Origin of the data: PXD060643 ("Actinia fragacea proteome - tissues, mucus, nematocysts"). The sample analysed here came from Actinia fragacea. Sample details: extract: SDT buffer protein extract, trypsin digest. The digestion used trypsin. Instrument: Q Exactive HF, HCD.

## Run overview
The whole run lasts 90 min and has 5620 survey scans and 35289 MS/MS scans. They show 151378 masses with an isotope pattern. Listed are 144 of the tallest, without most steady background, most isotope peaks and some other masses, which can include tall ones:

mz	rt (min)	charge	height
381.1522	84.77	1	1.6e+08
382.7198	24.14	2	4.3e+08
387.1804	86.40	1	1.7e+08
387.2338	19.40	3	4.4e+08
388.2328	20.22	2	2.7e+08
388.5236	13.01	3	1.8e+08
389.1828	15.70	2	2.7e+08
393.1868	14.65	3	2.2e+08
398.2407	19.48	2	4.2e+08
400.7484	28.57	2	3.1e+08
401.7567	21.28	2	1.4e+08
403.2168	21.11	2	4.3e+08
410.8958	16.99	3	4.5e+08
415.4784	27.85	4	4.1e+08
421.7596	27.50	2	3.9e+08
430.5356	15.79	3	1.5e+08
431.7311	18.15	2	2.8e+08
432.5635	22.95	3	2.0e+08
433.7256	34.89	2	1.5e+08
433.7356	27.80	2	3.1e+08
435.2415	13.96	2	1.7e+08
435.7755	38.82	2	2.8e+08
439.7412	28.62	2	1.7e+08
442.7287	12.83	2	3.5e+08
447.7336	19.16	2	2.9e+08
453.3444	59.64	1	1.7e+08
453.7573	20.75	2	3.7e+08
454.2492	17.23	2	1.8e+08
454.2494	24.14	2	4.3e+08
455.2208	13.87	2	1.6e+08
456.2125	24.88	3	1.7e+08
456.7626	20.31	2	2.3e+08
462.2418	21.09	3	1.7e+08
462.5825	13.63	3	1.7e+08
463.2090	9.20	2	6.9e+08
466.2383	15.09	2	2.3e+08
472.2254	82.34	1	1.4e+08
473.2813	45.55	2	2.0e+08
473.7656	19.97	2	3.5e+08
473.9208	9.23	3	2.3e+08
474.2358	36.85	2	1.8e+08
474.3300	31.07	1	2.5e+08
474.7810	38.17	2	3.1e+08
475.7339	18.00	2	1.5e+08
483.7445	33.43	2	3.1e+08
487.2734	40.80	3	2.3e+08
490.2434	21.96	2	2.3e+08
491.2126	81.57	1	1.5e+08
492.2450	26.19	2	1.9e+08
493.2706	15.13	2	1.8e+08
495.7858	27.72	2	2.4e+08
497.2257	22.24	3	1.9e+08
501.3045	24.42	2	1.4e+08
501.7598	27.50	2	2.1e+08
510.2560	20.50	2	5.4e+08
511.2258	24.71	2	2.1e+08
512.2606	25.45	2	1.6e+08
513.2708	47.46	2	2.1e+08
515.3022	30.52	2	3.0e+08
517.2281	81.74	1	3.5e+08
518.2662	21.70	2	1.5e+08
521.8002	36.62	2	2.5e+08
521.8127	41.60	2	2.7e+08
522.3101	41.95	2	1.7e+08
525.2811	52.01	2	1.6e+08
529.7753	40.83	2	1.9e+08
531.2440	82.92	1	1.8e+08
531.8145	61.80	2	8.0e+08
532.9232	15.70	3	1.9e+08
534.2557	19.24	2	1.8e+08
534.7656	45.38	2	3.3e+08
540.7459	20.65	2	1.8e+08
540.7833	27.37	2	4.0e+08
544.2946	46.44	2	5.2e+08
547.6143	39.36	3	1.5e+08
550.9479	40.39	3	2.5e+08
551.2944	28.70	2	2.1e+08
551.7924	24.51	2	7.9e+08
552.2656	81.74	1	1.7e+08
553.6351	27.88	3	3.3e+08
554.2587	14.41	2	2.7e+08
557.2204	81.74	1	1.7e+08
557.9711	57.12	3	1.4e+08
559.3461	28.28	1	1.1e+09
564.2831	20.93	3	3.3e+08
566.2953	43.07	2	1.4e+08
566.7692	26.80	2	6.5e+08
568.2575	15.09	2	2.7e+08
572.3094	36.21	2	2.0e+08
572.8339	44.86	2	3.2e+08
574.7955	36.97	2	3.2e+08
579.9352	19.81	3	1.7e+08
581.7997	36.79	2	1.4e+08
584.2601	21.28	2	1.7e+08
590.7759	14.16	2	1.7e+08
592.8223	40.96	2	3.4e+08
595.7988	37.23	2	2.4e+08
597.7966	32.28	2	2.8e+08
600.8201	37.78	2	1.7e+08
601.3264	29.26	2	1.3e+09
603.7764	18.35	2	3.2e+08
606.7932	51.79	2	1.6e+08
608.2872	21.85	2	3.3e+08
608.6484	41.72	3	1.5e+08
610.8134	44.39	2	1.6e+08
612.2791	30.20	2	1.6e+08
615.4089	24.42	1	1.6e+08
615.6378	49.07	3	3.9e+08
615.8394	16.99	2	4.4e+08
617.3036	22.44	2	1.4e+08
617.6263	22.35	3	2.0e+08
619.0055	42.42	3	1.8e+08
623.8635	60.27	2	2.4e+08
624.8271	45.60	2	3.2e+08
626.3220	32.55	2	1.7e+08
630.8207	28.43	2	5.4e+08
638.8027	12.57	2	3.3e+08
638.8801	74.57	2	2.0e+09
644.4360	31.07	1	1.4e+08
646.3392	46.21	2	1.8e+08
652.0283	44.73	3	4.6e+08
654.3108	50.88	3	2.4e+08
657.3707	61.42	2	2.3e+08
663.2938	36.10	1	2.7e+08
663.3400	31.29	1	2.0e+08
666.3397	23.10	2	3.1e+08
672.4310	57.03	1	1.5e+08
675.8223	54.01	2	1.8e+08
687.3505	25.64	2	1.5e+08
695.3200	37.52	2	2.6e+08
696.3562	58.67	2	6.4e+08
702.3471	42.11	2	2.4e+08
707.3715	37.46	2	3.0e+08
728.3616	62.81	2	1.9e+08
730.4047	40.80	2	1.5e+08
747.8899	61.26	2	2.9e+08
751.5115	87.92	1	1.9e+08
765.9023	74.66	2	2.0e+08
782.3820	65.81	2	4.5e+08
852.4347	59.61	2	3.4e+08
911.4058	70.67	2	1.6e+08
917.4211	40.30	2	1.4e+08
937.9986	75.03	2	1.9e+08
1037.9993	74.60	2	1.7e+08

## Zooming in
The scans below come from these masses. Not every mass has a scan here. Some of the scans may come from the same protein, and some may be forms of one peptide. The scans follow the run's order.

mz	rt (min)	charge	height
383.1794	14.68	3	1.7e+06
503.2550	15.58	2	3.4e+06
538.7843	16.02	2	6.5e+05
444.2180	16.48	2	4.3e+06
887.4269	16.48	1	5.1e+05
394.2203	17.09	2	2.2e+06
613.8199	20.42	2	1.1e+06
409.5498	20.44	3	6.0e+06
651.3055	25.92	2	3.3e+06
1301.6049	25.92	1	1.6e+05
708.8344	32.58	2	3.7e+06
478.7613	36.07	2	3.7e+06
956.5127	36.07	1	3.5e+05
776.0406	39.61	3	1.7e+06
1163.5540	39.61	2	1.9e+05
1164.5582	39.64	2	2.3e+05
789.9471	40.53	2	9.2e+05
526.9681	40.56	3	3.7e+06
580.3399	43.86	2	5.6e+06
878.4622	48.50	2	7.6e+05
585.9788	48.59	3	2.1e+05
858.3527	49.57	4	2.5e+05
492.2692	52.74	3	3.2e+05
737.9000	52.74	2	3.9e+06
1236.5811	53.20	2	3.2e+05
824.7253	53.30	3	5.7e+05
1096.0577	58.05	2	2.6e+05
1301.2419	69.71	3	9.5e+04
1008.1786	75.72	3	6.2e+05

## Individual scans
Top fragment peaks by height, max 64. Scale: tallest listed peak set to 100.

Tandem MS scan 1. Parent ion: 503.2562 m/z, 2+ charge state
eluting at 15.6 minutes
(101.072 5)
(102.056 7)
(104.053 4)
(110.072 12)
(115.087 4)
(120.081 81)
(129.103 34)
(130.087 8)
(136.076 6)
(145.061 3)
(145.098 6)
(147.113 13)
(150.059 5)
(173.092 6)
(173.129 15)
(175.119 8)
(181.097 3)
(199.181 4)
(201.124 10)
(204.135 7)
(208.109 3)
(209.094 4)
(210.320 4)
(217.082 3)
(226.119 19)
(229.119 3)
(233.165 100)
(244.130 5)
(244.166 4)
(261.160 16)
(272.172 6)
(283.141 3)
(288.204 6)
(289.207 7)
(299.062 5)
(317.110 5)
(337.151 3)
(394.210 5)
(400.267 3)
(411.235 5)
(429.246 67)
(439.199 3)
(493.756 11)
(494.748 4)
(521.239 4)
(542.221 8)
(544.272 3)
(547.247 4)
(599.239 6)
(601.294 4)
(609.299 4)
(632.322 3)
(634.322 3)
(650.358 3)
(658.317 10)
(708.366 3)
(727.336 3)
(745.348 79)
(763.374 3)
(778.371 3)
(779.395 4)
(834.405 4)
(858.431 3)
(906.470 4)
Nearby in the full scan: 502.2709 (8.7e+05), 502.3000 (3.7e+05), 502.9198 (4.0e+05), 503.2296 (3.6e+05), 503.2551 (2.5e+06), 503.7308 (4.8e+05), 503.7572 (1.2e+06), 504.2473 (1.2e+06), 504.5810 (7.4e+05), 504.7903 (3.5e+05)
Leading candidate: FISGGDPQGK, firm
Protein: Protocadherin-like protein (LOC116305383, A0A6P8IZC5, Actinia tenebrosa)
Assigned peaks: 233.17: a(2), 120.08: imm(F), 745.35: y(8), 429.25: y(4), 129.10: y(1)-H2O, 226.12: int PQ, 261.16: b(2), 173.13: int IS-CO, 147.11: y(1), 201.12: int IS, 658.32: y(7), 130.09: y(1)-NH3, 204.14: y(2), 317.11: int SGGD, 411.24: y(4)-H2O, 101.07: imm(Q), 601.29: y(6), 858.43: y(9), 283.14: int PQG, 727.34: y(8)-H2O, 145.06: int SG, 544.27: y(5)

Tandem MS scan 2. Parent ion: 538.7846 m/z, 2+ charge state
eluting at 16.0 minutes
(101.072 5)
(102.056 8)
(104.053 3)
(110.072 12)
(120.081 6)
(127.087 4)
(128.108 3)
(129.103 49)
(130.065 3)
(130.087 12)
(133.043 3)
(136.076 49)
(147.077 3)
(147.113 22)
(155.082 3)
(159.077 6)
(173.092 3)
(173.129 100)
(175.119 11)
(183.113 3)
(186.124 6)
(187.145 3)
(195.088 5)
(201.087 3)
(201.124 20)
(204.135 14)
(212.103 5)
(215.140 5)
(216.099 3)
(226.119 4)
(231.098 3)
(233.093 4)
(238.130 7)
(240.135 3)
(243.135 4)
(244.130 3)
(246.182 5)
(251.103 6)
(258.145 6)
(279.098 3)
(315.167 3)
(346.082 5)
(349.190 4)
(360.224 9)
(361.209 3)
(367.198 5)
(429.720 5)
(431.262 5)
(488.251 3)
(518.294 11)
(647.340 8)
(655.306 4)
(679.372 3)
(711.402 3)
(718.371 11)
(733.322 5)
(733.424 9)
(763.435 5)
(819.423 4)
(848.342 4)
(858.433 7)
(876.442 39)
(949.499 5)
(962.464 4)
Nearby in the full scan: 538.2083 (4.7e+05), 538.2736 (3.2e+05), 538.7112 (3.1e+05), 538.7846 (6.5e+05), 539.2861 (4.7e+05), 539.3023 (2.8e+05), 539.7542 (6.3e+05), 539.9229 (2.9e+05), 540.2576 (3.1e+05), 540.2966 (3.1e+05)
Leading candidate: SIGTAESAGVGK, firm
Protein: Protocadherin-like protein (LOC116305383, A0A6P8IZC5, Actinia tenebrosa)
Assigned peaks: 173.13: a(2), 129.10: y(1)-H2O, 876.44: y(10), 147.11: y(1), 201.12: b(2), 204.14: y(2), 130.09: y(1)-NH3, 518.29: y(6), 718.37: y(8), 360.22: y(4), 647.34: y(7), 102.06: imm(E), 858.43: y(10)-H2O, 186.12: y(2)-H2O, 258.15: b(3), 159.08: int GT, 431.26: y(5), 429.72: y(10)-H2O++, 819.42: y(9), 315.17: y(7)-H2O++, 173.09: int TA, 216.10: int SAG, 201.09: int AE, 155.08: int TA-H2O, 183.11: b(2)-H2O, 240.14: b(3)-H2O

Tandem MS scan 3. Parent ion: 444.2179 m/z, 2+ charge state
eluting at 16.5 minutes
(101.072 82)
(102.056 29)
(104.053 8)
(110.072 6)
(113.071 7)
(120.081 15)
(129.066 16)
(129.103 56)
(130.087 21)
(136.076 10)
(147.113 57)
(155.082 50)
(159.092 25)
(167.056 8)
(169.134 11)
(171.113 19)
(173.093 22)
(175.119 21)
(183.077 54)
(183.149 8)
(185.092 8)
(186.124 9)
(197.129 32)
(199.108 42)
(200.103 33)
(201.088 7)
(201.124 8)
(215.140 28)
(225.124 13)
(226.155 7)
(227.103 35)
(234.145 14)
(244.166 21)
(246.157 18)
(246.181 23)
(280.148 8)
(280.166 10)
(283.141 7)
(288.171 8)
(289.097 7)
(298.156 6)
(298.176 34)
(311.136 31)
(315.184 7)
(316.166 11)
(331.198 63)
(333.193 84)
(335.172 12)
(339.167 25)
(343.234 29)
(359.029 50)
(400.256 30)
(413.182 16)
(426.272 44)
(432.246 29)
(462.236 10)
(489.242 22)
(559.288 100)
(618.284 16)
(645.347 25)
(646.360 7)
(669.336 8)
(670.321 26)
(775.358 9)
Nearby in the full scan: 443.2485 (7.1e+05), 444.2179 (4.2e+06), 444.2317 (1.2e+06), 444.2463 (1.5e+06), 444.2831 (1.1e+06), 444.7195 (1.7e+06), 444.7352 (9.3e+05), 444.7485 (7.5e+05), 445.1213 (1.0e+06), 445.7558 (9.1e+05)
Leading candidate: EAQPEWK, firm
Protein: Protocadherin-like protein (LOC116305383, A0A6P8IZC5, Actinia tenebrosa)
Assigned peaks: 559.29: y(4), 333.19: y(2), 101.07: imm(Q), 147.11: y(1), 129.10: y(1)-H2O, 183.08: b(2)-H2O, 311.14: b(3)-H2O, 102.06: a(1), 670.32: y(5)-NH3, 159.09: imm(W), 173.09: a(2), 130.09: y(1)-NH3, 413.18: int PEW, 335.17: y(5)-H2O++, 316.17: y(2)-NH3, 462.24: y(3), 280.15: y(4)++, 669.34: y(5)-H2O, 201.09: b(2), 315.18: y(2)-H2O

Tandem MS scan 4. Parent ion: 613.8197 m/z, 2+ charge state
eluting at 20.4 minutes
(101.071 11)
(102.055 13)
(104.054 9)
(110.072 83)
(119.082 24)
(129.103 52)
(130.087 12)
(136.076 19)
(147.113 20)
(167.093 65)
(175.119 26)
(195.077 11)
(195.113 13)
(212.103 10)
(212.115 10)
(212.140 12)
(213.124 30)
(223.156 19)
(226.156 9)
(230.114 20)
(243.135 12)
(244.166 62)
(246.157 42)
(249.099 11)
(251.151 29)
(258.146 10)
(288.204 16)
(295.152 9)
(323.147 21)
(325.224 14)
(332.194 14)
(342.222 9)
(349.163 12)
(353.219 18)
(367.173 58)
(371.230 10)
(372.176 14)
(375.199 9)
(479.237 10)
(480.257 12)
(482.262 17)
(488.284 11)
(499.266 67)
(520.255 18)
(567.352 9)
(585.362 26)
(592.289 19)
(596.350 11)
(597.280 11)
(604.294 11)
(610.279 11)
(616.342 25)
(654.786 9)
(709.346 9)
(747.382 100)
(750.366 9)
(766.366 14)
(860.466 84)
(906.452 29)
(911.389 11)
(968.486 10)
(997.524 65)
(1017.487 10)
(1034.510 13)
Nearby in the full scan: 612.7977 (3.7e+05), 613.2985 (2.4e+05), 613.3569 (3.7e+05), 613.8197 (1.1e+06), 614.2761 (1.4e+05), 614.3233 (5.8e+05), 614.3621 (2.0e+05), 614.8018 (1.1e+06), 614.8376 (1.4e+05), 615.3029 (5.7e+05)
Leading candidate: TQHLMQIEAR, firm
Protein: Protocadherin-like protein (LOC116305383, A0A6P8IZC5, Actinia tenebrosa)
Assigned peaks: 747.38: y(6), 860.47: y(7), 110.07: imm(H), 499.27: y(8)++, 997.52: y(8), 367.17: b(3), 246.16: y(2), 251.15: int HL, 175.12: y(1), 616.34: y(5), 230.11: b(2), 223.16: int HL-CO, 1034.51: b(9)-H2O, 102.06: imm(E), 243.14: int IE, 349.16: b(3)-H2O, 480.26: b(4), 101.07: imm(Q), 488.28: y(4), 212.10: b(2)-H2O, 104.05: imm(M), 375.20: y(3)

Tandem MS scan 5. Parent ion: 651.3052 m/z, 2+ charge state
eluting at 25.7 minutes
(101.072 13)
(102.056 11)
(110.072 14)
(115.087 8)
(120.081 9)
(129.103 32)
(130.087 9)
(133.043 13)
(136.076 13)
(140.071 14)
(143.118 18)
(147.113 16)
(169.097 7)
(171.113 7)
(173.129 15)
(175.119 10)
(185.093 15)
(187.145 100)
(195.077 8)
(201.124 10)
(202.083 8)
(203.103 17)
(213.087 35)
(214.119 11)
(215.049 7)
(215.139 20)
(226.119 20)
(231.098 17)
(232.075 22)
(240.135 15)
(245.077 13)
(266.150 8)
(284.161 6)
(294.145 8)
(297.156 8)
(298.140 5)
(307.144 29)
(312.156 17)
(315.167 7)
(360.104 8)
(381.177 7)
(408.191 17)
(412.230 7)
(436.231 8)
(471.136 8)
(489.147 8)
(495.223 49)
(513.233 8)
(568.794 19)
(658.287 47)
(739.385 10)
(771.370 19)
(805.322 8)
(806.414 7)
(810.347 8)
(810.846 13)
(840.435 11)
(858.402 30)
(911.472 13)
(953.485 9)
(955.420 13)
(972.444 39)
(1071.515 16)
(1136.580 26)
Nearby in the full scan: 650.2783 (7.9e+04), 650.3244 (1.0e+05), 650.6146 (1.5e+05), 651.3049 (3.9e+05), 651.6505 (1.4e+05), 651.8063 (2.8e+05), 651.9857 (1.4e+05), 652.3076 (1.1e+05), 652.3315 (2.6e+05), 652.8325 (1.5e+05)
Leading candidate: ETVNSLYSTC[Carbamidomethyl]K, firm
Protein: Protocadherin-like protein (LOC116305383, A0A6P8IZC5, Actinia tenebrosa)
Assigned peaks: 495.22: y(4), 658.29: y(5), 972.44: y(8), 213.09: b(2)-H2O, 129.10: y(1)-H2O, 858.40: y(7), 307.14: y(2), 771.37: y(6), 231.10: b(2), 408.19: y(3), 312.16: b(3)-H2O, 203.10: a(2), 147.11: y(1), 1071.52: y(9), 133.04: imm(C(cam)), 136.08: imm(Y), 955.42: y(8)-NH3, 102.06: a(1), 130.09: y(1)-NH3, 513.23: b(5)-H2O, 297.16: int TVN-H2O, 315.17: int TVN
Another precursor seems to contribute: TIEDEDLPQATGAAQHQK [z=3] - 215.14: b(2), 412.23: y(3), 739.39: y(7), 840.44: y(8), 911.47: y(9), 1136.58: y(11)

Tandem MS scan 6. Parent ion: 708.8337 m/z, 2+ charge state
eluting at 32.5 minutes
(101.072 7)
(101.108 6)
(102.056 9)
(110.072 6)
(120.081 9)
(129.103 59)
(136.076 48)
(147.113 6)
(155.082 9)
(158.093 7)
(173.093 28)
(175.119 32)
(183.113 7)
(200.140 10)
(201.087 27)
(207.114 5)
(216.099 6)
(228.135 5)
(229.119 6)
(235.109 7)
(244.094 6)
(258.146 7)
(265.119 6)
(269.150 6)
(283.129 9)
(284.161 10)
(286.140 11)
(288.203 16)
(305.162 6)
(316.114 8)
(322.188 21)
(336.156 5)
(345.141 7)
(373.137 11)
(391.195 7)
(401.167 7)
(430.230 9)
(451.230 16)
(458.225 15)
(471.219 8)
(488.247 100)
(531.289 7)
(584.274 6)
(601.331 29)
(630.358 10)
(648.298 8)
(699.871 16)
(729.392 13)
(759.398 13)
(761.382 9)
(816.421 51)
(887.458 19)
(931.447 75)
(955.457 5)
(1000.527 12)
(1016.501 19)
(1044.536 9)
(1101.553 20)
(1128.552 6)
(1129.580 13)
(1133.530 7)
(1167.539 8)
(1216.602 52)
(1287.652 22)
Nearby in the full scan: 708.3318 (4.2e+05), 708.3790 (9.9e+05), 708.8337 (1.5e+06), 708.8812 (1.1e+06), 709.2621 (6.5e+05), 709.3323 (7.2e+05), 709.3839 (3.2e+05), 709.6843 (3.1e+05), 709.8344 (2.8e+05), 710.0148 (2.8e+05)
Leading candidate: AEDGLDSQLPSER, firm
Protein: Protocadherin-like protein (LOC116305383, A0A6P8IZC5, Actinia tenebrosa)
Assigned peaks: 488.25: y(4), 931.45: y(8), 816.42: y(7), 175.12: y(1), 601.33: y(5), 173.09: a(2), 201.09: b(2), 1101.55: y(10), 729.39: y(6), 286.14: int DGL, 373.14: b(4), 102.06: imm(E), 1044.54: y(9), 316.11: b(3), 471.22: y(4)-NH3, 345.14: a(4), 101.07: imm(Q), 401.17: int DGLD, 158.09: y(1)-NH3, 391.20: y(3), 229.12: int LD, 216.10: int SQ

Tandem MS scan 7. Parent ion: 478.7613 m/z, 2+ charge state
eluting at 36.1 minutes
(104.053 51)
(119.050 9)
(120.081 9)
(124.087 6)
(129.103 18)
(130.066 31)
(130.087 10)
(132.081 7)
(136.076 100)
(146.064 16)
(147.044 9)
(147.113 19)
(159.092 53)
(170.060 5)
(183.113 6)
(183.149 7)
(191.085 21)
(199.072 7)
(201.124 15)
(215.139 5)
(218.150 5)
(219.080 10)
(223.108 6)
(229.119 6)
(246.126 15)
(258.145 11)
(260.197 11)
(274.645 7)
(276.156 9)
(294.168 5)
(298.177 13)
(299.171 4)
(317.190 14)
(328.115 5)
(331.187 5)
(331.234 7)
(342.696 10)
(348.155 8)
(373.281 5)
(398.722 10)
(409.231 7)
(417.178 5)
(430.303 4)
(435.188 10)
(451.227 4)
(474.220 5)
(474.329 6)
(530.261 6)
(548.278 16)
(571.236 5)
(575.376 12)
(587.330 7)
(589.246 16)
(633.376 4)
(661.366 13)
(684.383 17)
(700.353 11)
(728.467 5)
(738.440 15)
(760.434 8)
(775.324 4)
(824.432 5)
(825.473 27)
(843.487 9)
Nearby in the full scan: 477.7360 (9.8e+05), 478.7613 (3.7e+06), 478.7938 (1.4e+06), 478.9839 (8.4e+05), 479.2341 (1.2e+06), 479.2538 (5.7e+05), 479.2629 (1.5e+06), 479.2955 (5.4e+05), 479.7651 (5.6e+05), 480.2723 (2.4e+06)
Leading candidate: MSYTTIIK, firm
Protein: Protocadherin-like protein (LOC116305383, A0A6P8IZC5, Actinia tenebrosa)
Assigned peaks: 136.08: imm(Y), 104.05: imm(M), 825.47: y(7), 191.09: a(2), 147.11: y(1), 129.10: y(1)-H2O, 738.44: y(6), 575.38: y(5), 260.20: y(2), 130.09: y(1)-NH3, 219.08: b(2), 474.33: y(4), 373.28: y(3)

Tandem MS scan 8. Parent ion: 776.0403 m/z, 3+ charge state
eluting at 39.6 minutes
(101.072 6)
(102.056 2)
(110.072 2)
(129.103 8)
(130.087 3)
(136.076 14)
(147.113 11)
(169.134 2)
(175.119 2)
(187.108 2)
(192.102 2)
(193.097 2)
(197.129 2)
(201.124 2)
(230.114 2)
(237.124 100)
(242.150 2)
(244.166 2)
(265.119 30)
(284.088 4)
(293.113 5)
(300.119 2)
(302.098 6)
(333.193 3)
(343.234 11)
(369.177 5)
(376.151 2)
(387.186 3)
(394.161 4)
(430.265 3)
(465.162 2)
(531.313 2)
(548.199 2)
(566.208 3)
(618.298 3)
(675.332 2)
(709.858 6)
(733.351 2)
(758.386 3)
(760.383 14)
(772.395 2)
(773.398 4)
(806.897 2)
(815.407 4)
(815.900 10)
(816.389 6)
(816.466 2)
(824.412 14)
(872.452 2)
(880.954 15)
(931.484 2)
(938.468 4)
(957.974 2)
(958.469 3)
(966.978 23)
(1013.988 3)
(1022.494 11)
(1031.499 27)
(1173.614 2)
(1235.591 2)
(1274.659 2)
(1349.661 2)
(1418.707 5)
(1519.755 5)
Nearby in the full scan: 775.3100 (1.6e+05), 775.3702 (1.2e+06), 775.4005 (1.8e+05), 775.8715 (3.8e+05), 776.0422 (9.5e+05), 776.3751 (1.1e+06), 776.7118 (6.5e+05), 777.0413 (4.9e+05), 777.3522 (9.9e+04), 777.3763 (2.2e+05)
Leading candidate: TYEGDIQTGSTELDRETSPVK, firm
Protein: Protocadherin-like protein (LOC116305383, A0A6P8IZC5, Actinia tenebrosa)
Assigned peaks: 237.12: a(2), 265.12: b(2), 1031.50: y(19)++, 966.98: y(18)++, 880.95: y(16)++, 136.08: imm(Y), 760.38: y(14)++, 824.41: y(15)++, 343.23: y(3), 147.11: y(1), 1022.49: y(19)-H2O++, 815.90: y(15)-NH3++, 129.10: y(1)-H2O, 709.86: y(13)++, 101.07: imm(Q), 302.10: int EGD, 1418.71: y(13), 293.11: int YE, 1519.76: y(14), 394.16: b(3), 938.47: y(17)++, 284.09: int EGD-H2O, 815.41: y(15)-H2O++, 130.09: y(1)-NH3, 958.47: y(18)-NH3++, 430.27: y(4), 566.21: b(5), 242.15: int IQ, 102.06: imm(E), 169.13: int PV-CO, 197.13: int PV, 531.31: y(5), 1274.66: y(11), 548.20: b(5)-H2O, 1173.61: y(10), 931.48: y(8), 230.11: int QT, 465.16: int YEGD, 376.15: b(3)-H2O, 957.97: y(18)-H2O++

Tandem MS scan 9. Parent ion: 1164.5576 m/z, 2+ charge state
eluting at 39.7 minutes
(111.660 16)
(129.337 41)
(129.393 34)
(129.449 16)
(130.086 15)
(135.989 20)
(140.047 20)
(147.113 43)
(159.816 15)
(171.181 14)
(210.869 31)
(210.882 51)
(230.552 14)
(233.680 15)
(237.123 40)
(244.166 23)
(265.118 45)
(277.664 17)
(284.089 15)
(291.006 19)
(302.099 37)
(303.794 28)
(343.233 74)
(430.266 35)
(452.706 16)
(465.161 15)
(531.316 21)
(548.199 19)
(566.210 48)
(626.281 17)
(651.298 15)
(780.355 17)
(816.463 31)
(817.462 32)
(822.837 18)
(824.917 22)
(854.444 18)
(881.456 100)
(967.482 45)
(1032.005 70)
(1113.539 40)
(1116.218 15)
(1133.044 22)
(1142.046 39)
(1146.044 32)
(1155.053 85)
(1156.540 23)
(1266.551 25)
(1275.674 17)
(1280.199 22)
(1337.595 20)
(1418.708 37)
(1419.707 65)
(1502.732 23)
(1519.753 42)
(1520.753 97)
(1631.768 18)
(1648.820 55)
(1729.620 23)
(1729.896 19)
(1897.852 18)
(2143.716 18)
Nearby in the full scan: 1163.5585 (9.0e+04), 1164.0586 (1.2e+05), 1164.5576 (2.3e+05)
Leading candidate: TYEGDIQ[Deamidated]TGSTELDRETSPVK picked at isotope +1, good
Protein: Protocadherin-like protein (LOC116305383, A0A6P8IZC5, Actinia tenebrosa)
Assigned peaks: 881.46: y(16)++, 1520.75: y(14) 13C, 1155.05: parent-H2O++, 343.23: y(3), 1032.01: y(19)++, 1419.71: y(13) 13C, 1648.82: y(15), 566.21: b(5), 265.12: b(2), 967.48: y(18)++, 147.11: y(1), 1519.75: y(14), 1113.54: y(20)++, 237.12: a(2), 302.10: int EGD, 1418.71: y(13), 430.27: y(4), 817.46: y(7) 13C, 816.46: y(7), 1502.73: y(14)-NH3, 824.92: y(15)++, 531.32: y(5), 548.20: b(5)-H2O, 1631.77: y(15)-NH3, 1897.85: b(17), 465.16: int YEGD, 130.09: y(1)-NH3, 284.09: int EGD-H2O

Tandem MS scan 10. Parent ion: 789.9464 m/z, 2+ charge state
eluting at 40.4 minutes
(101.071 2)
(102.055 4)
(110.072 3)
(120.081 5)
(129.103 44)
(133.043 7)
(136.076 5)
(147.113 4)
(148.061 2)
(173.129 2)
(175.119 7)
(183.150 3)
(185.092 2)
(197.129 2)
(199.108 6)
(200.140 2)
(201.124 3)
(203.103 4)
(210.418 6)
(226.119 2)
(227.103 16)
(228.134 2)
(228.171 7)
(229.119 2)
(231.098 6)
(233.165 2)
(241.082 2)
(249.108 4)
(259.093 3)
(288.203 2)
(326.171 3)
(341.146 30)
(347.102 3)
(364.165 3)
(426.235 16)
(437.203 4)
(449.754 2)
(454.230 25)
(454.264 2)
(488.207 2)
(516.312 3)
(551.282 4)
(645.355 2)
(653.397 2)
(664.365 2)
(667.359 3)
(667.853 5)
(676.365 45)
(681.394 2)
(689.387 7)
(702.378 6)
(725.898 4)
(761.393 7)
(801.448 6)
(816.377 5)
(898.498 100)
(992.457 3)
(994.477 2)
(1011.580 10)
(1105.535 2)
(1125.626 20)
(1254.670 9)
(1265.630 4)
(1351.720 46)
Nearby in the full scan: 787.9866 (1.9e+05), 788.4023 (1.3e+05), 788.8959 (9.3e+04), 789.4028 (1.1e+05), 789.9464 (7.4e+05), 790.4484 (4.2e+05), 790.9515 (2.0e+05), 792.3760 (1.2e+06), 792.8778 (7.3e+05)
Leading candidate: KVPENLPVGEEVLR, firm
Protein: Protocadherin-like protein (LOC116305383, A0A6P8IZC5, Actinia tenebrosa)
Assigned peaks: 898.50: y(8), 1351.72: y(12), 676.37: y(12)++, 341.15: int PEN, 454.23: int PENL, 1125.63: y(10), 227.10: int PE, 1011.58: y(9), 1254.67: y(11), 175.12: y(1), 228.17: b(2), 199.11: int PE-CO, 702.38: y(6), 231.10: int EE-CO, 801.45: y(7), 667.85: y(12)-NH3++, 551.28: b(5)-NH3, 102.06: imm(E), 725.90: y(13)++, 201.12: int EV-CO, 326.17: int VPE, 259.09: int EE, 516.31: y(4), 667.36: y(12)-H2O++, 241.08: int EE-H2O, 288.20: y(2), 449.75: y(8)++, 200.14: int NL-CO, 228.13: int NL, 229.12: int EV, 664.37: b(6)-NH3, 645.36: y(5), 197.13: int VP, 653.40: a(6), 454.26: b(4), 681.39: b(6)

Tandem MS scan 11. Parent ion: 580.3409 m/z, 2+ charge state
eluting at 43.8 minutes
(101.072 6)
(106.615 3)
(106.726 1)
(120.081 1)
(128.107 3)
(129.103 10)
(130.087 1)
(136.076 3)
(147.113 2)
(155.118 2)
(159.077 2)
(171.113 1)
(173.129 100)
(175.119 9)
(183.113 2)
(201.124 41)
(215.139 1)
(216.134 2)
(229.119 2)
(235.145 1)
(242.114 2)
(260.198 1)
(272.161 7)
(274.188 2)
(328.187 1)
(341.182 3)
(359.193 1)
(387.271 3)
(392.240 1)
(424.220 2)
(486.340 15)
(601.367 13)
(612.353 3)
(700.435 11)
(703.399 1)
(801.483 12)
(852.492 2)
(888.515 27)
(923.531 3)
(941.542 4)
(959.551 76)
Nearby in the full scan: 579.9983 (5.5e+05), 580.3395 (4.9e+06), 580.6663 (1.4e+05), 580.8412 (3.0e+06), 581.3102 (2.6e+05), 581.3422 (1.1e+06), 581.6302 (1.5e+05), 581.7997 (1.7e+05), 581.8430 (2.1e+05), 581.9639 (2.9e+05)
Leading candidate: TVASTVDVLVR, firm
Protein: Protocadherin-like protein (LOC116305383, A0A6P8IZC5, Actinia tenebrosa)
Assigned peaks: 173.13: a(2), 959.55: y(9), 201.12: b(2), 888.52: y(8), 486.34: y(4), 601.37: y(5), 801.48: y(7), 700.44: y(6), 175.12: y(1), 272.16: b(3), 941.54: y(9)-H2O, 387.27: y(3), 341.18: b(4)-H2O, 183.11: b(2)-H2O, 159.08: int AS, 274.19: y(2), 171.11: int VA, 359.19: b(4), 328.19: int DVL, 392.24: y(7)-H2O++

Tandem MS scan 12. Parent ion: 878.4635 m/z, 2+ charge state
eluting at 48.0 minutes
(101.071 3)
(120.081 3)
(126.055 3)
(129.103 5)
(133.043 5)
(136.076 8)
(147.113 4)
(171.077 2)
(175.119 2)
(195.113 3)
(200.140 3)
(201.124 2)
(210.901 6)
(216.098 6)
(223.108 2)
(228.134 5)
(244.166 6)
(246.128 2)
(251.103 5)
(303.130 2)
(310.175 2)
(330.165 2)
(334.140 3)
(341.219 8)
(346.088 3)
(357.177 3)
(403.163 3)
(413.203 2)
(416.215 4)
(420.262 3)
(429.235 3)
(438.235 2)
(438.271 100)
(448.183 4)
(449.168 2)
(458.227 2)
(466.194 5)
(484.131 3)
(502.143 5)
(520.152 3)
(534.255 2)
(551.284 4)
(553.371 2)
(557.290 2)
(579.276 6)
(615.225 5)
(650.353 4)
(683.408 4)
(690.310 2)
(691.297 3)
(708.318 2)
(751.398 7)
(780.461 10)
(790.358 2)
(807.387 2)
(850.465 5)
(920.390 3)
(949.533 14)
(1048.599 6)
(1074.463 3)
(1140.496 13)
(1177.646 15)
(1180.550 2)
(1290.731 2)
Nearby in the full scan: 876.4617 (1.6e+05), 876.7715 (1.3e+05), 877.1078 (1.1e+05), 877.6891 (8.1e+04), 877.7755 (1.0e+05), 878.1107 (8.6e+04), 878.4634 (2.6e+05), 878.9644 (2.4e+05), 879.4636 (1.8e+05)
Leading candidate: YSTNIEVVVTPDPPPK, firm
Protein: Protocadherin-like protein (LOC116305383, A0A6P8IZC5, Actinia tenebrosa)
Assigned peaks: 438.27: y(4), 1177.65: y(11), 949.53: y(9), 341.22: y(3), 136.08: imm(Y), 751.40: y(7), 1048.60: y(10), 244.17: y(2), 579.28: b(5), 216.10: int TN, 466.19: b(4), 850.47: y(8), 228.13: int NI, 129.10: y(1)-H2O, 251.10: b(2), 147.11: y(1), 650.35: y(6), 551.28: a(5), 416.22: int STNI, 448.18: b(4)-H2O, 357.18: int NIE, 195.11: int PP, 200.14: int NI-CO, 334.14: b(3)-H2O, 691.30: b(6)-NH3, 420.26: y(4)-H2O, 1290.73: y(12), 708.32: b(6), 303.13: int STN, 458.23: int TNIE, 807.39: b(7), 413.20: int VTPD, 201.12: int VT, 690.31: b(6)-H2O, 449.17: b(4)-NH3, 223.11: a(2), 790.36: b(7)-NH3

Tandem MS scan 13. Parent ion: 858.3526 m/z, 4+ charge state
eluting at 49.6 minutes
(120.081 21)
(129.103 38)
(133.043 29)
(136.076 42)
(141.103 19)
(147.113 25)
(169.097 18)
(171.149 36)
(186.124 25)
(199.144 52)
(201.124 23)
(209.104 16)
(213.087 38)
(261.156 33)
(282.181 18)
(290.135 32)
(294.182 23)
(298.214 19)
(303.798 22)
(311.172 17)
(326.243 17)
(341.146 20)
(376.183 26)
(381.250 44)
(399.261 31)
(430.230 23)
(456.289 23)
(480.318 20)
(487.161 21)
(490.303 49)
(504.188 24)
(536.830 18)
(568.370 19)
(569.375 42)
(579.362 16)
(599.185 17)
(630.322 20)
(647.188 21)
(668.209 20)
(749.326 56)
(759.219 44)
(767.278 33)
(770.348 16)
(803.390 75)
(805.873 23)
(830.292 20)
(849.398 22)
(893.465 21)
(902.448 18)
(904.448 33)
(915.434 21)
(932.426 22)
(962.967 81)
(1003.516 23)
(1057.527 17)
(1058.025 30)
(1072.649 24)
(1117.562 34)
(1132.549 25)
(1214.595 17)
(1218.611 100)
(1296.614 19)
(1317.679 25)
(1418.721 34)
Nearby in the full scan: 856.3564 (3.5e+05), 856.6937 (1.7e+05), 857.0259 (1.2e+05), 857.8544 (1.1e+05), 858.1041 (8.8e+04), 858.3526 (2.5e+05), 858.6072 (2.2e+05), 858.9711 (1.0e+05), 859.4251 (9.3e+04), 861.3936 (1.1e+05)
Leading candidate: AHDC[Carbamidomethyl]DC[Carbamidomethyl]VPDC[Carbamidomethyl]N[Deamidated]C[Carbamidomethyl]PSGFLQYSIEPSKDDGGK picked at isotope +1, fair; else AHDC[Carbamidomethyl]DC[Carbamidomethyl]VPDC[Carbamidomethyl]NC[Carbamidomethyl]PSGFLQYSIEPSKDDGGK picked at isotope +2, speculative
The 1 Da shift has two readings: isotope or deamidation.
Protein: Protocadherin-like protein (LOC116305383, A0A6P8IZC5, Actinia tenebrosa)
Assigned peaks for the leading candidate: 962.97: y(18)++, 803.39: y(8), 759.22: b(6), 136.08: imm(Y), 129.10: y(1)-H2O, 261.16: y(3), 133.04: imm(C(cam)), 376.18: y(4), 1132.55: y(11), 147.11: y(1), 186.12: y(2)-H2O, 932.43: y(9), 120.08: imm(F), 630.32: int PSGFLQ, 599.19: b(5), 209.10: b(2)

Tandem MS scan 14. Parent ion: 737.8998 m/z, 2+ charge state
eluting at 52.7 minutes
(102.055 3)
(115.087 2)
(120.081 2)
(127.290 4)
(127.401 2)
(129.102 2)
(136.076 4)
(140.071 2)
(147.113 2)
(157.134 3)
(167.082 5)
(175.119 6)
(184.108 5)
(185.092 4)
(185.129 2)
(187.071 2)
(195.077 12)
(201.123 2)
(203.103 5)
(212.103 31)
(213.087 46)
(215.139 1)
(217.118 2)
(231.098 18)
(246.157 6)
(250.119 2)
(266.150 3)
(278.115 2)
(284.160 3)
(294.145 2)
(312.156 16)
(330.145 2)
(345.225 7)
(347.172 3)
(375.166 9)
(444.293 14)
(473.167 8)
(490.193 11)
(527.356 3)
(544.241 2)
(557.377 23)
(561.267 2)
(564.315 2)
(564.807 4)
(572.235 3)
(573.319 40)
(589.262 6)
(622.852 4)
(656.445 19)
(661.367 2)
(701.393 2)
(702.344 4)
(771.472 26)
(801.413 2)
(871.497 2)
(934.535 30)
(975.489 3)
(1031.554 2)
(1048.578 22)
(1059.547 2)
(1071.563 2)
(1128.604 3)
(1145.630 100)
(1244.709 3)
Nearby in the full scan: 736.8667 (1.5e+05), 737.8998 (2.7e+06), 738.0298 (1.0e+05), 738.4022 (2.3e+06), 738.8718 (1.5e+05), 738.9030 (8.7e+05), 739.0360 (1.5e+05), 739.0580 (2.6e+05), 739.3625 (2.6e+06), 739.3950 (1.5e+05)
Leading candidate: ETVPNYDVIVVAR, firm
Protein: Protocadherin-like protein (LOC116305383, A0A6P8IZC5, Actinia tenebrosa)
Assigned peaks: 1145.63: y(10), 213.09: b(2)-H2O, 573.32: y(10)++, 212.10: int PN, 934.54: y(8), 771.47: y(7), 557.38: y(5), 1048.58: y(9), 656.45: y(6), 231.10: b(2), 312.16: b(3)-H2O, 444.29: y(4), 490.19: int PNYD, 375.17: int PNY, 345.23: y(3), 246.16: y(2), 175.12: y(1), 589.26: int PNYDV, 203.10: a(2), 184.11: int PN-CO, 136.08: imm(Y), 702.34: int PNYDVI, 564.81: y(10)-NH3++, 622.85: y(11)++, 1128.60: y(10)-NH3, 1244.71: y(11), 102.06: a(1), 1031.55: y(9)-NH3, 250.12: int NY-CO, 564.32: y(10)-H2O++, 278.12: int NY, 201.12: int TV

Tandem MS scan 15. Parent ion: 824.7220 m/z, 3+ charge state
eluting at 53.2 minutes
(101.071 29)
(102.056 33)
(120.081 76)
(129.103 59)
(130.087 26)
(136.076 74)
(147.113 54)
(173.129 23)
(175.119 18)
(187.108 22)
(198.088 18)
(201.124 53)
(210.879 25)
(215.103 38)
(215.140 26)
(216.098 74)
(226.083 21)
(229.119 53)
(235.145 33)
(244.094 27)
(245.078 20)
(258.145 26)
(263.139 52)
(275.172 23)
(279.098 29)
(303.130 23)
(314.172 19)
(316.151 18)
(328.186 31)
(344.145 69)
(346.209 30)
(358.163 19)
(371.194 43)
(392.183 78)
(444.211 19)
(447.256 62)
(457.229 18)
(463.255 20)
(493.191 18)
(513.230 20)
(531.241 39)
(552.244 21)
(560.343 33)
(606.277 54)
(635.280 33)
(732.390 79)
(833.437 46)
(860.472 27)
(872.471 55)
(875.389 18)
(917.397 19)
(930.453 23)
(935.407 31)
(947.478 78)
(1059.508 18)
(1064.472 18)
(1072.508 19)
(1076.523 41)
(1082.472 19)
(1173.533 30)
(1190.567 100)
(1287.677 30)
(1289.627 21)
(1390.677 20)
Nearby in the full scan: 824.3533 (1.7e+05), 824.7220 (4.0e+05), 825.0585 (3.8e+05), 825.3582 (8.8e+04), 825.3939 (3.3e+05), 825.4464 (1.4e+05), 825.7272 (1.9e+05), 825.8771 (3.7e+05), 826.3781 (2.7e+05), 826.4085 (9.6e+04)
Leading candidate: LDSQSPGSYFTVNENTGDITAQK, firm
Protein: Protocadherin-like protein (LOC116305383, A0A6P8IZC5, Actinia tenebrosa)
Assigned peaks: 1190.57: y(11), 732.39: y(7), 947.48: y(9), 120.08: imm(F), 216.10: int SQ, 136.08: imm(Y), 447.26: y(4), 129.10: y(1)-H2O, 147.11: y(1), 229.12: b(2), 201.12: a(2), 833.44: y(8), 1076.52: y(10), 531.24: b(5), 102.06: imm(E), 560.34: y(5), 935.41: b(9), 346.21: y(3), 1173.53: y(11)-NH3, 101.07: imm(Q), 244.09: int NE, 215.14: int IT, 130.09: y(1)-NH3, 258.15: y(2)-NH3, 303.13: int SQS, 275.17: y(2), 930.45: y(9)-NH3, 226.08: int NE-H2O, 1289.63: y(12), 552.24: int PGSYF, 513.23: b(5)-H2O, 1390.68: y(13), 917.40: b(9)-H2O, 1082.47: b(10), 444.21: b(4), 198.09: int SQ-H2O, 316.15: b(3), 1064.47: b(10)-H2O

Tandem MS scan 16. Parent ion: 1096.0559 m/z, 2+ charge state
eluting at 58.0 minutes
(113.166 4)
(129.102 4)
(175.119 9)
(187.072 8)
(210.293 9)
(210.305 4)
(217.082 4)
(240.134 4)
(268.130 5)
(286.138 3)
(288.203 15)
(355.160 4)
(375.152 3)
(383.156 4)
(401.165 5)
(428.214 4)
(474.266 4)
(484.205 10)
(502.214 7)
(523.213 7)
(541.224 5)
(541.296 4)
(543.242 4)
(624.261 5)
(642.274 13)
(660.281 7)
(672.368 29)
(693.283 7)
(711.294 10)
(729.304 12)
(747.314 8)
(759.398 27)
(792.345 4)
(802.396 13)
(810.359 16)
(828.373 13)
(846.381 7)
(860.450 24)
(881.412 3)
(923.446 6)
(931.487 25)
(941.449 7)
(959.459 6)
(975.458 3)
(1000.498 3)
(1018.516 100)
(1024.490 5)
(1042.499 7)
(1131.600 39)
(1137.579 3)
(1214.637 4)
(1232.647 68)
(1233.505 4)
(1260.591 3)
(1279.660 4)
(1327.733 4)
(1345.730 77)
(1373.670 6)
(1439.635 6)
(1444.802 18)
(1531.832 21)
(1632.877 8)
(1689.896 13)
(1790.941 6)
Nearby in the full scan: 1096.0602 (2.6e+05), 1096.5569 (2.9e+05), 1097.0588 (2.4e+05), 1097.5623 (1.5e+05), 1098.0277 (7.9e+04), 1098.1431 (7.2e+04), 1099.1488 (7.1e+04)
Leading candidate: EGVDTGTSVLTISATSPTGEIR, firm
Protein: Protocadherin-like protein (LOC116305383, A0A6P8IZC5, Actinia tenebrosa)
Assigned peaks: 1018.52: y(10), 1345.73: y(13), 1232.65: y(12), 1131.60: y(11), 672.37: y(6), 759.40: y(7), 931.49: y(9), 860.45: y(8), 1531.83: y(15), 1444.80: y(14), 288.20: y(2), 828.37: b(9)-H2O, 642.27: b(7)-H2O, 1689.90: y(17), 729.30: b(8)-H2O, 484.21: b(5)-H2O, 175.12: y(1), 747.31: b(8), 187.07: b(2), 1632.88: y(16), 502.21: b(5), 1042.50: b(11)-H2O, 846.38: b(9), 941.45: b(10)-H2O, 660.28: b(7), 959.46: b(10), 1790.94: y(18), 268.13: b(3)-H2O, 401.17: b(4), 541.22: b(6)-H2O, 383.16: b(4)-H2O, 217.08: int DT, 1327.73: y(13)-H2O, 474.27: y(4), 1214.64: y(12)-H2O, 286.14: b(3), 1000.50: y(10)-H2O, 375.15: int DTGT

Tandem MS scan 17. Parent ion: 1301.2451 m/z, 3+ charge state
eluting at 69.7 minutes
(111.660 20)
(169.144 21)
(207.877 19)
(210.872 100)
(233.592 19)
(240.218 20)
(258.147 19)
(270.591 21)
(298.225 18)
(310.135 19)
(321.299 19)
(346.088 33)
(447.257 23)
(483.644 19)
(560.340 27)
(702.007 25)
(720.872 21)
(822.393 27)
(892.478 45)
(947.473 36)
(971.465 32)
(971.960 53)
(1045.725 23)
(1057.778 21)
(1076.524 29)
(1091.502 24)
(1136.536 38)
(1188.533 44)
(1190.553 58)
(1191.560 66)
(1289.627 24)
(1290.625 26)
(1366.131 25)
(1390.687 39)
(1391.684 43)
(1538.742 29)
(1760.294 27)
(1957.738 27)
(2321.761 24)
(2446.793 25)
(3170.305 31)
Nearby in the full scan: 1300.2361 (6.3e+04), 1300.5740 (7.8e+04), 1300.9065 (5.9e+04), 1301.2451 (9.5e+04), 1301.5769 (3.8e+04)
Leading candidate: DDDFDGDENIYKLDSQSPGSYFTVNENTGDITAQK picked at isotope +3, tentative; else DDDFDGDENIYKLDSQSPGSYFTVN[Deamidated]ENTGDITAQK picked at isotope +2, speculative
The 1 Da shift has two readings: isotope or deamidation.
Protein: Protocadherin-like protein (LOC116305383, A0A6P8IZC5, Actinia tenebrosa)
Assigned peaks for the leading candidate: 1191.56: y(11) 13C, 1190.55: y(11), 971.96: y(18)++ 13C, 1391.68: y(13) 13C, 1390.69: y(13), 947.47: y(9), 346.09: b(3), 971.47: y(18)++, 1076.52: y(10), 560.34: y(5), 1290.63: y(12) 13C, 1289.63: y(12), 447.26: y(4), 258.15: y(2)-NH3

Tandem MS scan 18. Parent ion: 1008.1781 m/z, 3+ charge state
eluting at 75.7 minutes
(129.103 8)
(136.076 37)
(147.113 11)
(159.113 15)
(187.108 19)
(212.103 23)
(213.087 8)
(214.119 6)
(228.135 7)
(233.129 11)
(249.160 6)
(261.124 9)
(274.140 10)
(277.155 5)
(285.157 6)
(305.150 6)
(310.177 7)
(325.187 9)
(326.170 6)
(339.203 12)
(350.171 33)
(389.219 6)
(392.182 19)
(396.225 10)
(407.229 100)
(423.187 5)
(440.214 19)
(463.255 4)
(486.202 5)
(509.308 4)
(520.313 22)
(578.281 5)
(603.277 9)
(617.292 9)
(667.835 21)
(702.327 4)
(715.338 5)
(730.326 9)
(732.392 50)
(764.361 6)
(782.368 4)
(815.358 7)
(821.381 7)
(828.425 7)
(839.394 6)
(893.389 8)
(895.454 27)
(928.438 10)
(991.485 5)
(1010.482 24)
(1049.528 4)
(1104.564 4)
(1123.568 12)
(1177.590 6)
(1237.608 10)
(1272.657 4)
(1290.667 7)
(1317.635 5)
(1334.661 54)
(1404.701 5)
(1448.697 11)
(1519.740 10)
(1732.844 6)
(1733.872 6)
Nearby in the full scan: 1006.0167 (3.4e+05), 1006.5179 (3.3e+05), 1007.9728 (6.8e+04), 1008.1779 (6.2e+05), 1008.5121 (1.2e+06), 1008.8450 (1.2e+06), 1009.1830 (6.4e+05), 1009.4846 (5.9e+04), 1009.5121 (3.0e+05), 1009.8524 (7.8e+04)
Leading candidate: SVYLDGFGPLQIGGVANPNLDYPDIPYK, firm
Protein: Protocadherin-like protein (LOC116305383, A0A6P8IZC5, Actinia tenebrosa)
Assigned peaks: 407.23: y(3), 1334.66: y(11), 732.39: y(6), 136.08: imm(Y), 350.17: b(3), 895.45: y(7), 1010.48: y(8), 212.10: int NP, 520.31: y(4), 667.84: y(11)++, 187.11: b(2), 440.21: int PNLD, 392.18: int YLD, 159.11: a(2), 1123.57: y(9), 339.20: int PLQ, 147.11: y(1), 1448.70: y(12), 233.13: int YP-CO, 1519.74: y(13), 1237.61: y(10), 396.23: int GPLQ, 325.19: int PNL, 603.28: int PNLDY, 261.12: int YP, 617.29: b(6)-H2O, 213.09: int PD, 129.10: y(1)-H2O, 228.14: int NL, 310.18: y(2), 821.38: b(8)-H2O, 1290.67: b(12), 1177.59: b(11), 285.16: int VAN, 326.17: int PDI, 1732.84: y(16), 389.22: y(3)-H2O, 214.12: int GGV, 764.36: b(7)-H2O, 839.39: b(8), 249.16: int YL-CO, 578.28: b(5), 277.16: int YL, 1317.64: y(11)-NH3, 1272.66: b(12)-H2O, 463.26: b(4), 1049.53: b(10), 782.37: b(7), 509.31: int PLQIG

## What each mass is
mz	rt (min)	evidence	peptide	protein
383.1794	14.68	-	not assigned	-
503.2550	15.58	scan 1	FISGGDPQGK	Protocadherin-like protein (A0A6P8IZC5)
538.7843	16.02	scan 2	SIGTAESAGVGK	Protocadherin-like protein (A0A6P8IZC5)
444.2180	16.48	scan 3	EAQPEWK	Protocadherin-like protein (A0A6P8IZC5)
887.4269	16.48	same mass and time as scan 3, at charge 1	EAQPEWK	Protocadherin-like protein (A0A6P8IZC5)
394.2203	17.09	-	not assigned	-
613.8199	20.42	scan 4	TQHLMQIEAR	Protocadherin-like protein (A0A6P8IZC5)
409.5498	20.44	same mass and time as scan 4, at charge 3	TQHLMQIEAR	Protocadherin-like protein (A0A6P8IZC5)
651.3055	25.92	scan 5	ETVNSLYSTC[Carbamidomethyl]K	Protocadherin-like protein (A0A6P8IZC5)
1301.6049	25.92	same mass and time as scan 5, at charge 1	ETVNSLYSTC[Carbamidomethyl]K	Protocadherin-like protein (A0A6P8IZC5)
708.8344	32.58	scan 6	AEDGLDSQLPSER	Protocadherin-like protein (A0A6P8IZC5)
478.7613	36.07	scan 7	MSYTTIIK	Protocadherin-like protein (A0A6P8IZC5)
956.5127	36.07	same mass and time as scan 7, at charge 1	MSYTTIIK	Protocadherin-like protein (A0A6P8IZC5)
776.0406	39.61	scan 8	TYEGDIQTGSTELDRETSPVK	Protocadherin-like protein (A0A6P8IZC5)
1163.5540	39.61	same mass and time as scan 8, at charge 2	TYEGDIQTGSTELDRETSPVK	Protocadherin-like protein (A0A6P8IZC5)
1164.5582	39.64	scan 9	TYEGDIQ[Deamidated]TGSTELDRETSPVK picked at isotope +1	Protocadherin-like protein (A0A6P8IZC5)
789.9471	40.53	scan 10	KVPENLPVGEEVLR	Protocadherin-like protein (A0A6P8IZC5)
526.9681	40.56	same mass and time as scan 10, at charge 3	KVPENLPVGEEVLR	Protocadherin-like protein (A0A6P8IZC5)
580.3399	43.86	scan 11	TVASTVDVLVR	Protocadherin-like protein (A0A6P8IZC5)
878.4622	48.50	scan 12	YSTNIEVVVTPDPPPK	Protocadherin-like protein (A0A6P8IZC5)
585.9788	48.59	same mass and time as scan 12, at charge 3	YSTNIEVVVTPDPPPK	Protocadherin-like protein (A0A6P8IZC5)
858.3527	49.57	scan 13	AHDC[Carbamidomethyl]DC[Carbamidomethyl]VPDC[Carbamidomethyl]N[Deamidated]C[Carbamidomethyl]PSGFLQYSIEPSKDDGGK picked at isotope +1 (uncertain)	Protocadherin-like protein (A0A6P8IZC5)
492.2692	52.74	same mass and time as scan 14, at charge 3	ETVPNYDVIVVAR	Protocadherin-like protein (A0A6P8IZC5)
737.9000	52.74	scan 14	ETVPNYDVIVVAR	Protocadherin-like protein (A0A6P8IZC5)
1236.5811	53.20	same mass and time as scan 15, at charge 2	LDSQSPGSYFTVNENTGDITAQK	Protocadherin-like protein (A0A6P8IZC5)
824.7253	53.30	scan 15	LDSQSPGSYFTVNENTGDITAQK	Protocadherin-like protein (A0A6P8IZC5)
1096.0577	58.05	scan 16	EGVDTGTSVLTISATSPTGEIR	Protocadherin-like protein (A0A6P8IZC5)
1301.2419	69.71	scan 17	DDDFDGDENIYKLDSQSPGSYFTVNENTGDITAQK picked at isotope +3 (uncertain)	Protocadherin-like protein (A0A6P8IZC5)
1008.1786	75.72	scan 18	SVYLDGFGPLQIGGVANPNLDYPDIPYK	Protocadherin-like protein (A0A6P8IZC5)

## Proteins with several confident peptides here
- Scans 1, 2, 3, 4, 5, 6, 7, 8, 9, 10, 11, 12, 13, 14, 15, 16, 17 and 18: 17 peptides of Protocadherin-like protein (LOC116305383, A0A6P8IZC5, Actinia tenebrosa). These scans cover residues 2022-2033, 2040-2069, 2190-2199, 2297-2317, 2432-2447, 2459-2480, 2525-2535, 2614-2626, 2689-2698, 2811-2831, 3085-3098, 3257-3263, 3322-3356, 3388-3398 and 3741-3768 of its 4373 residues.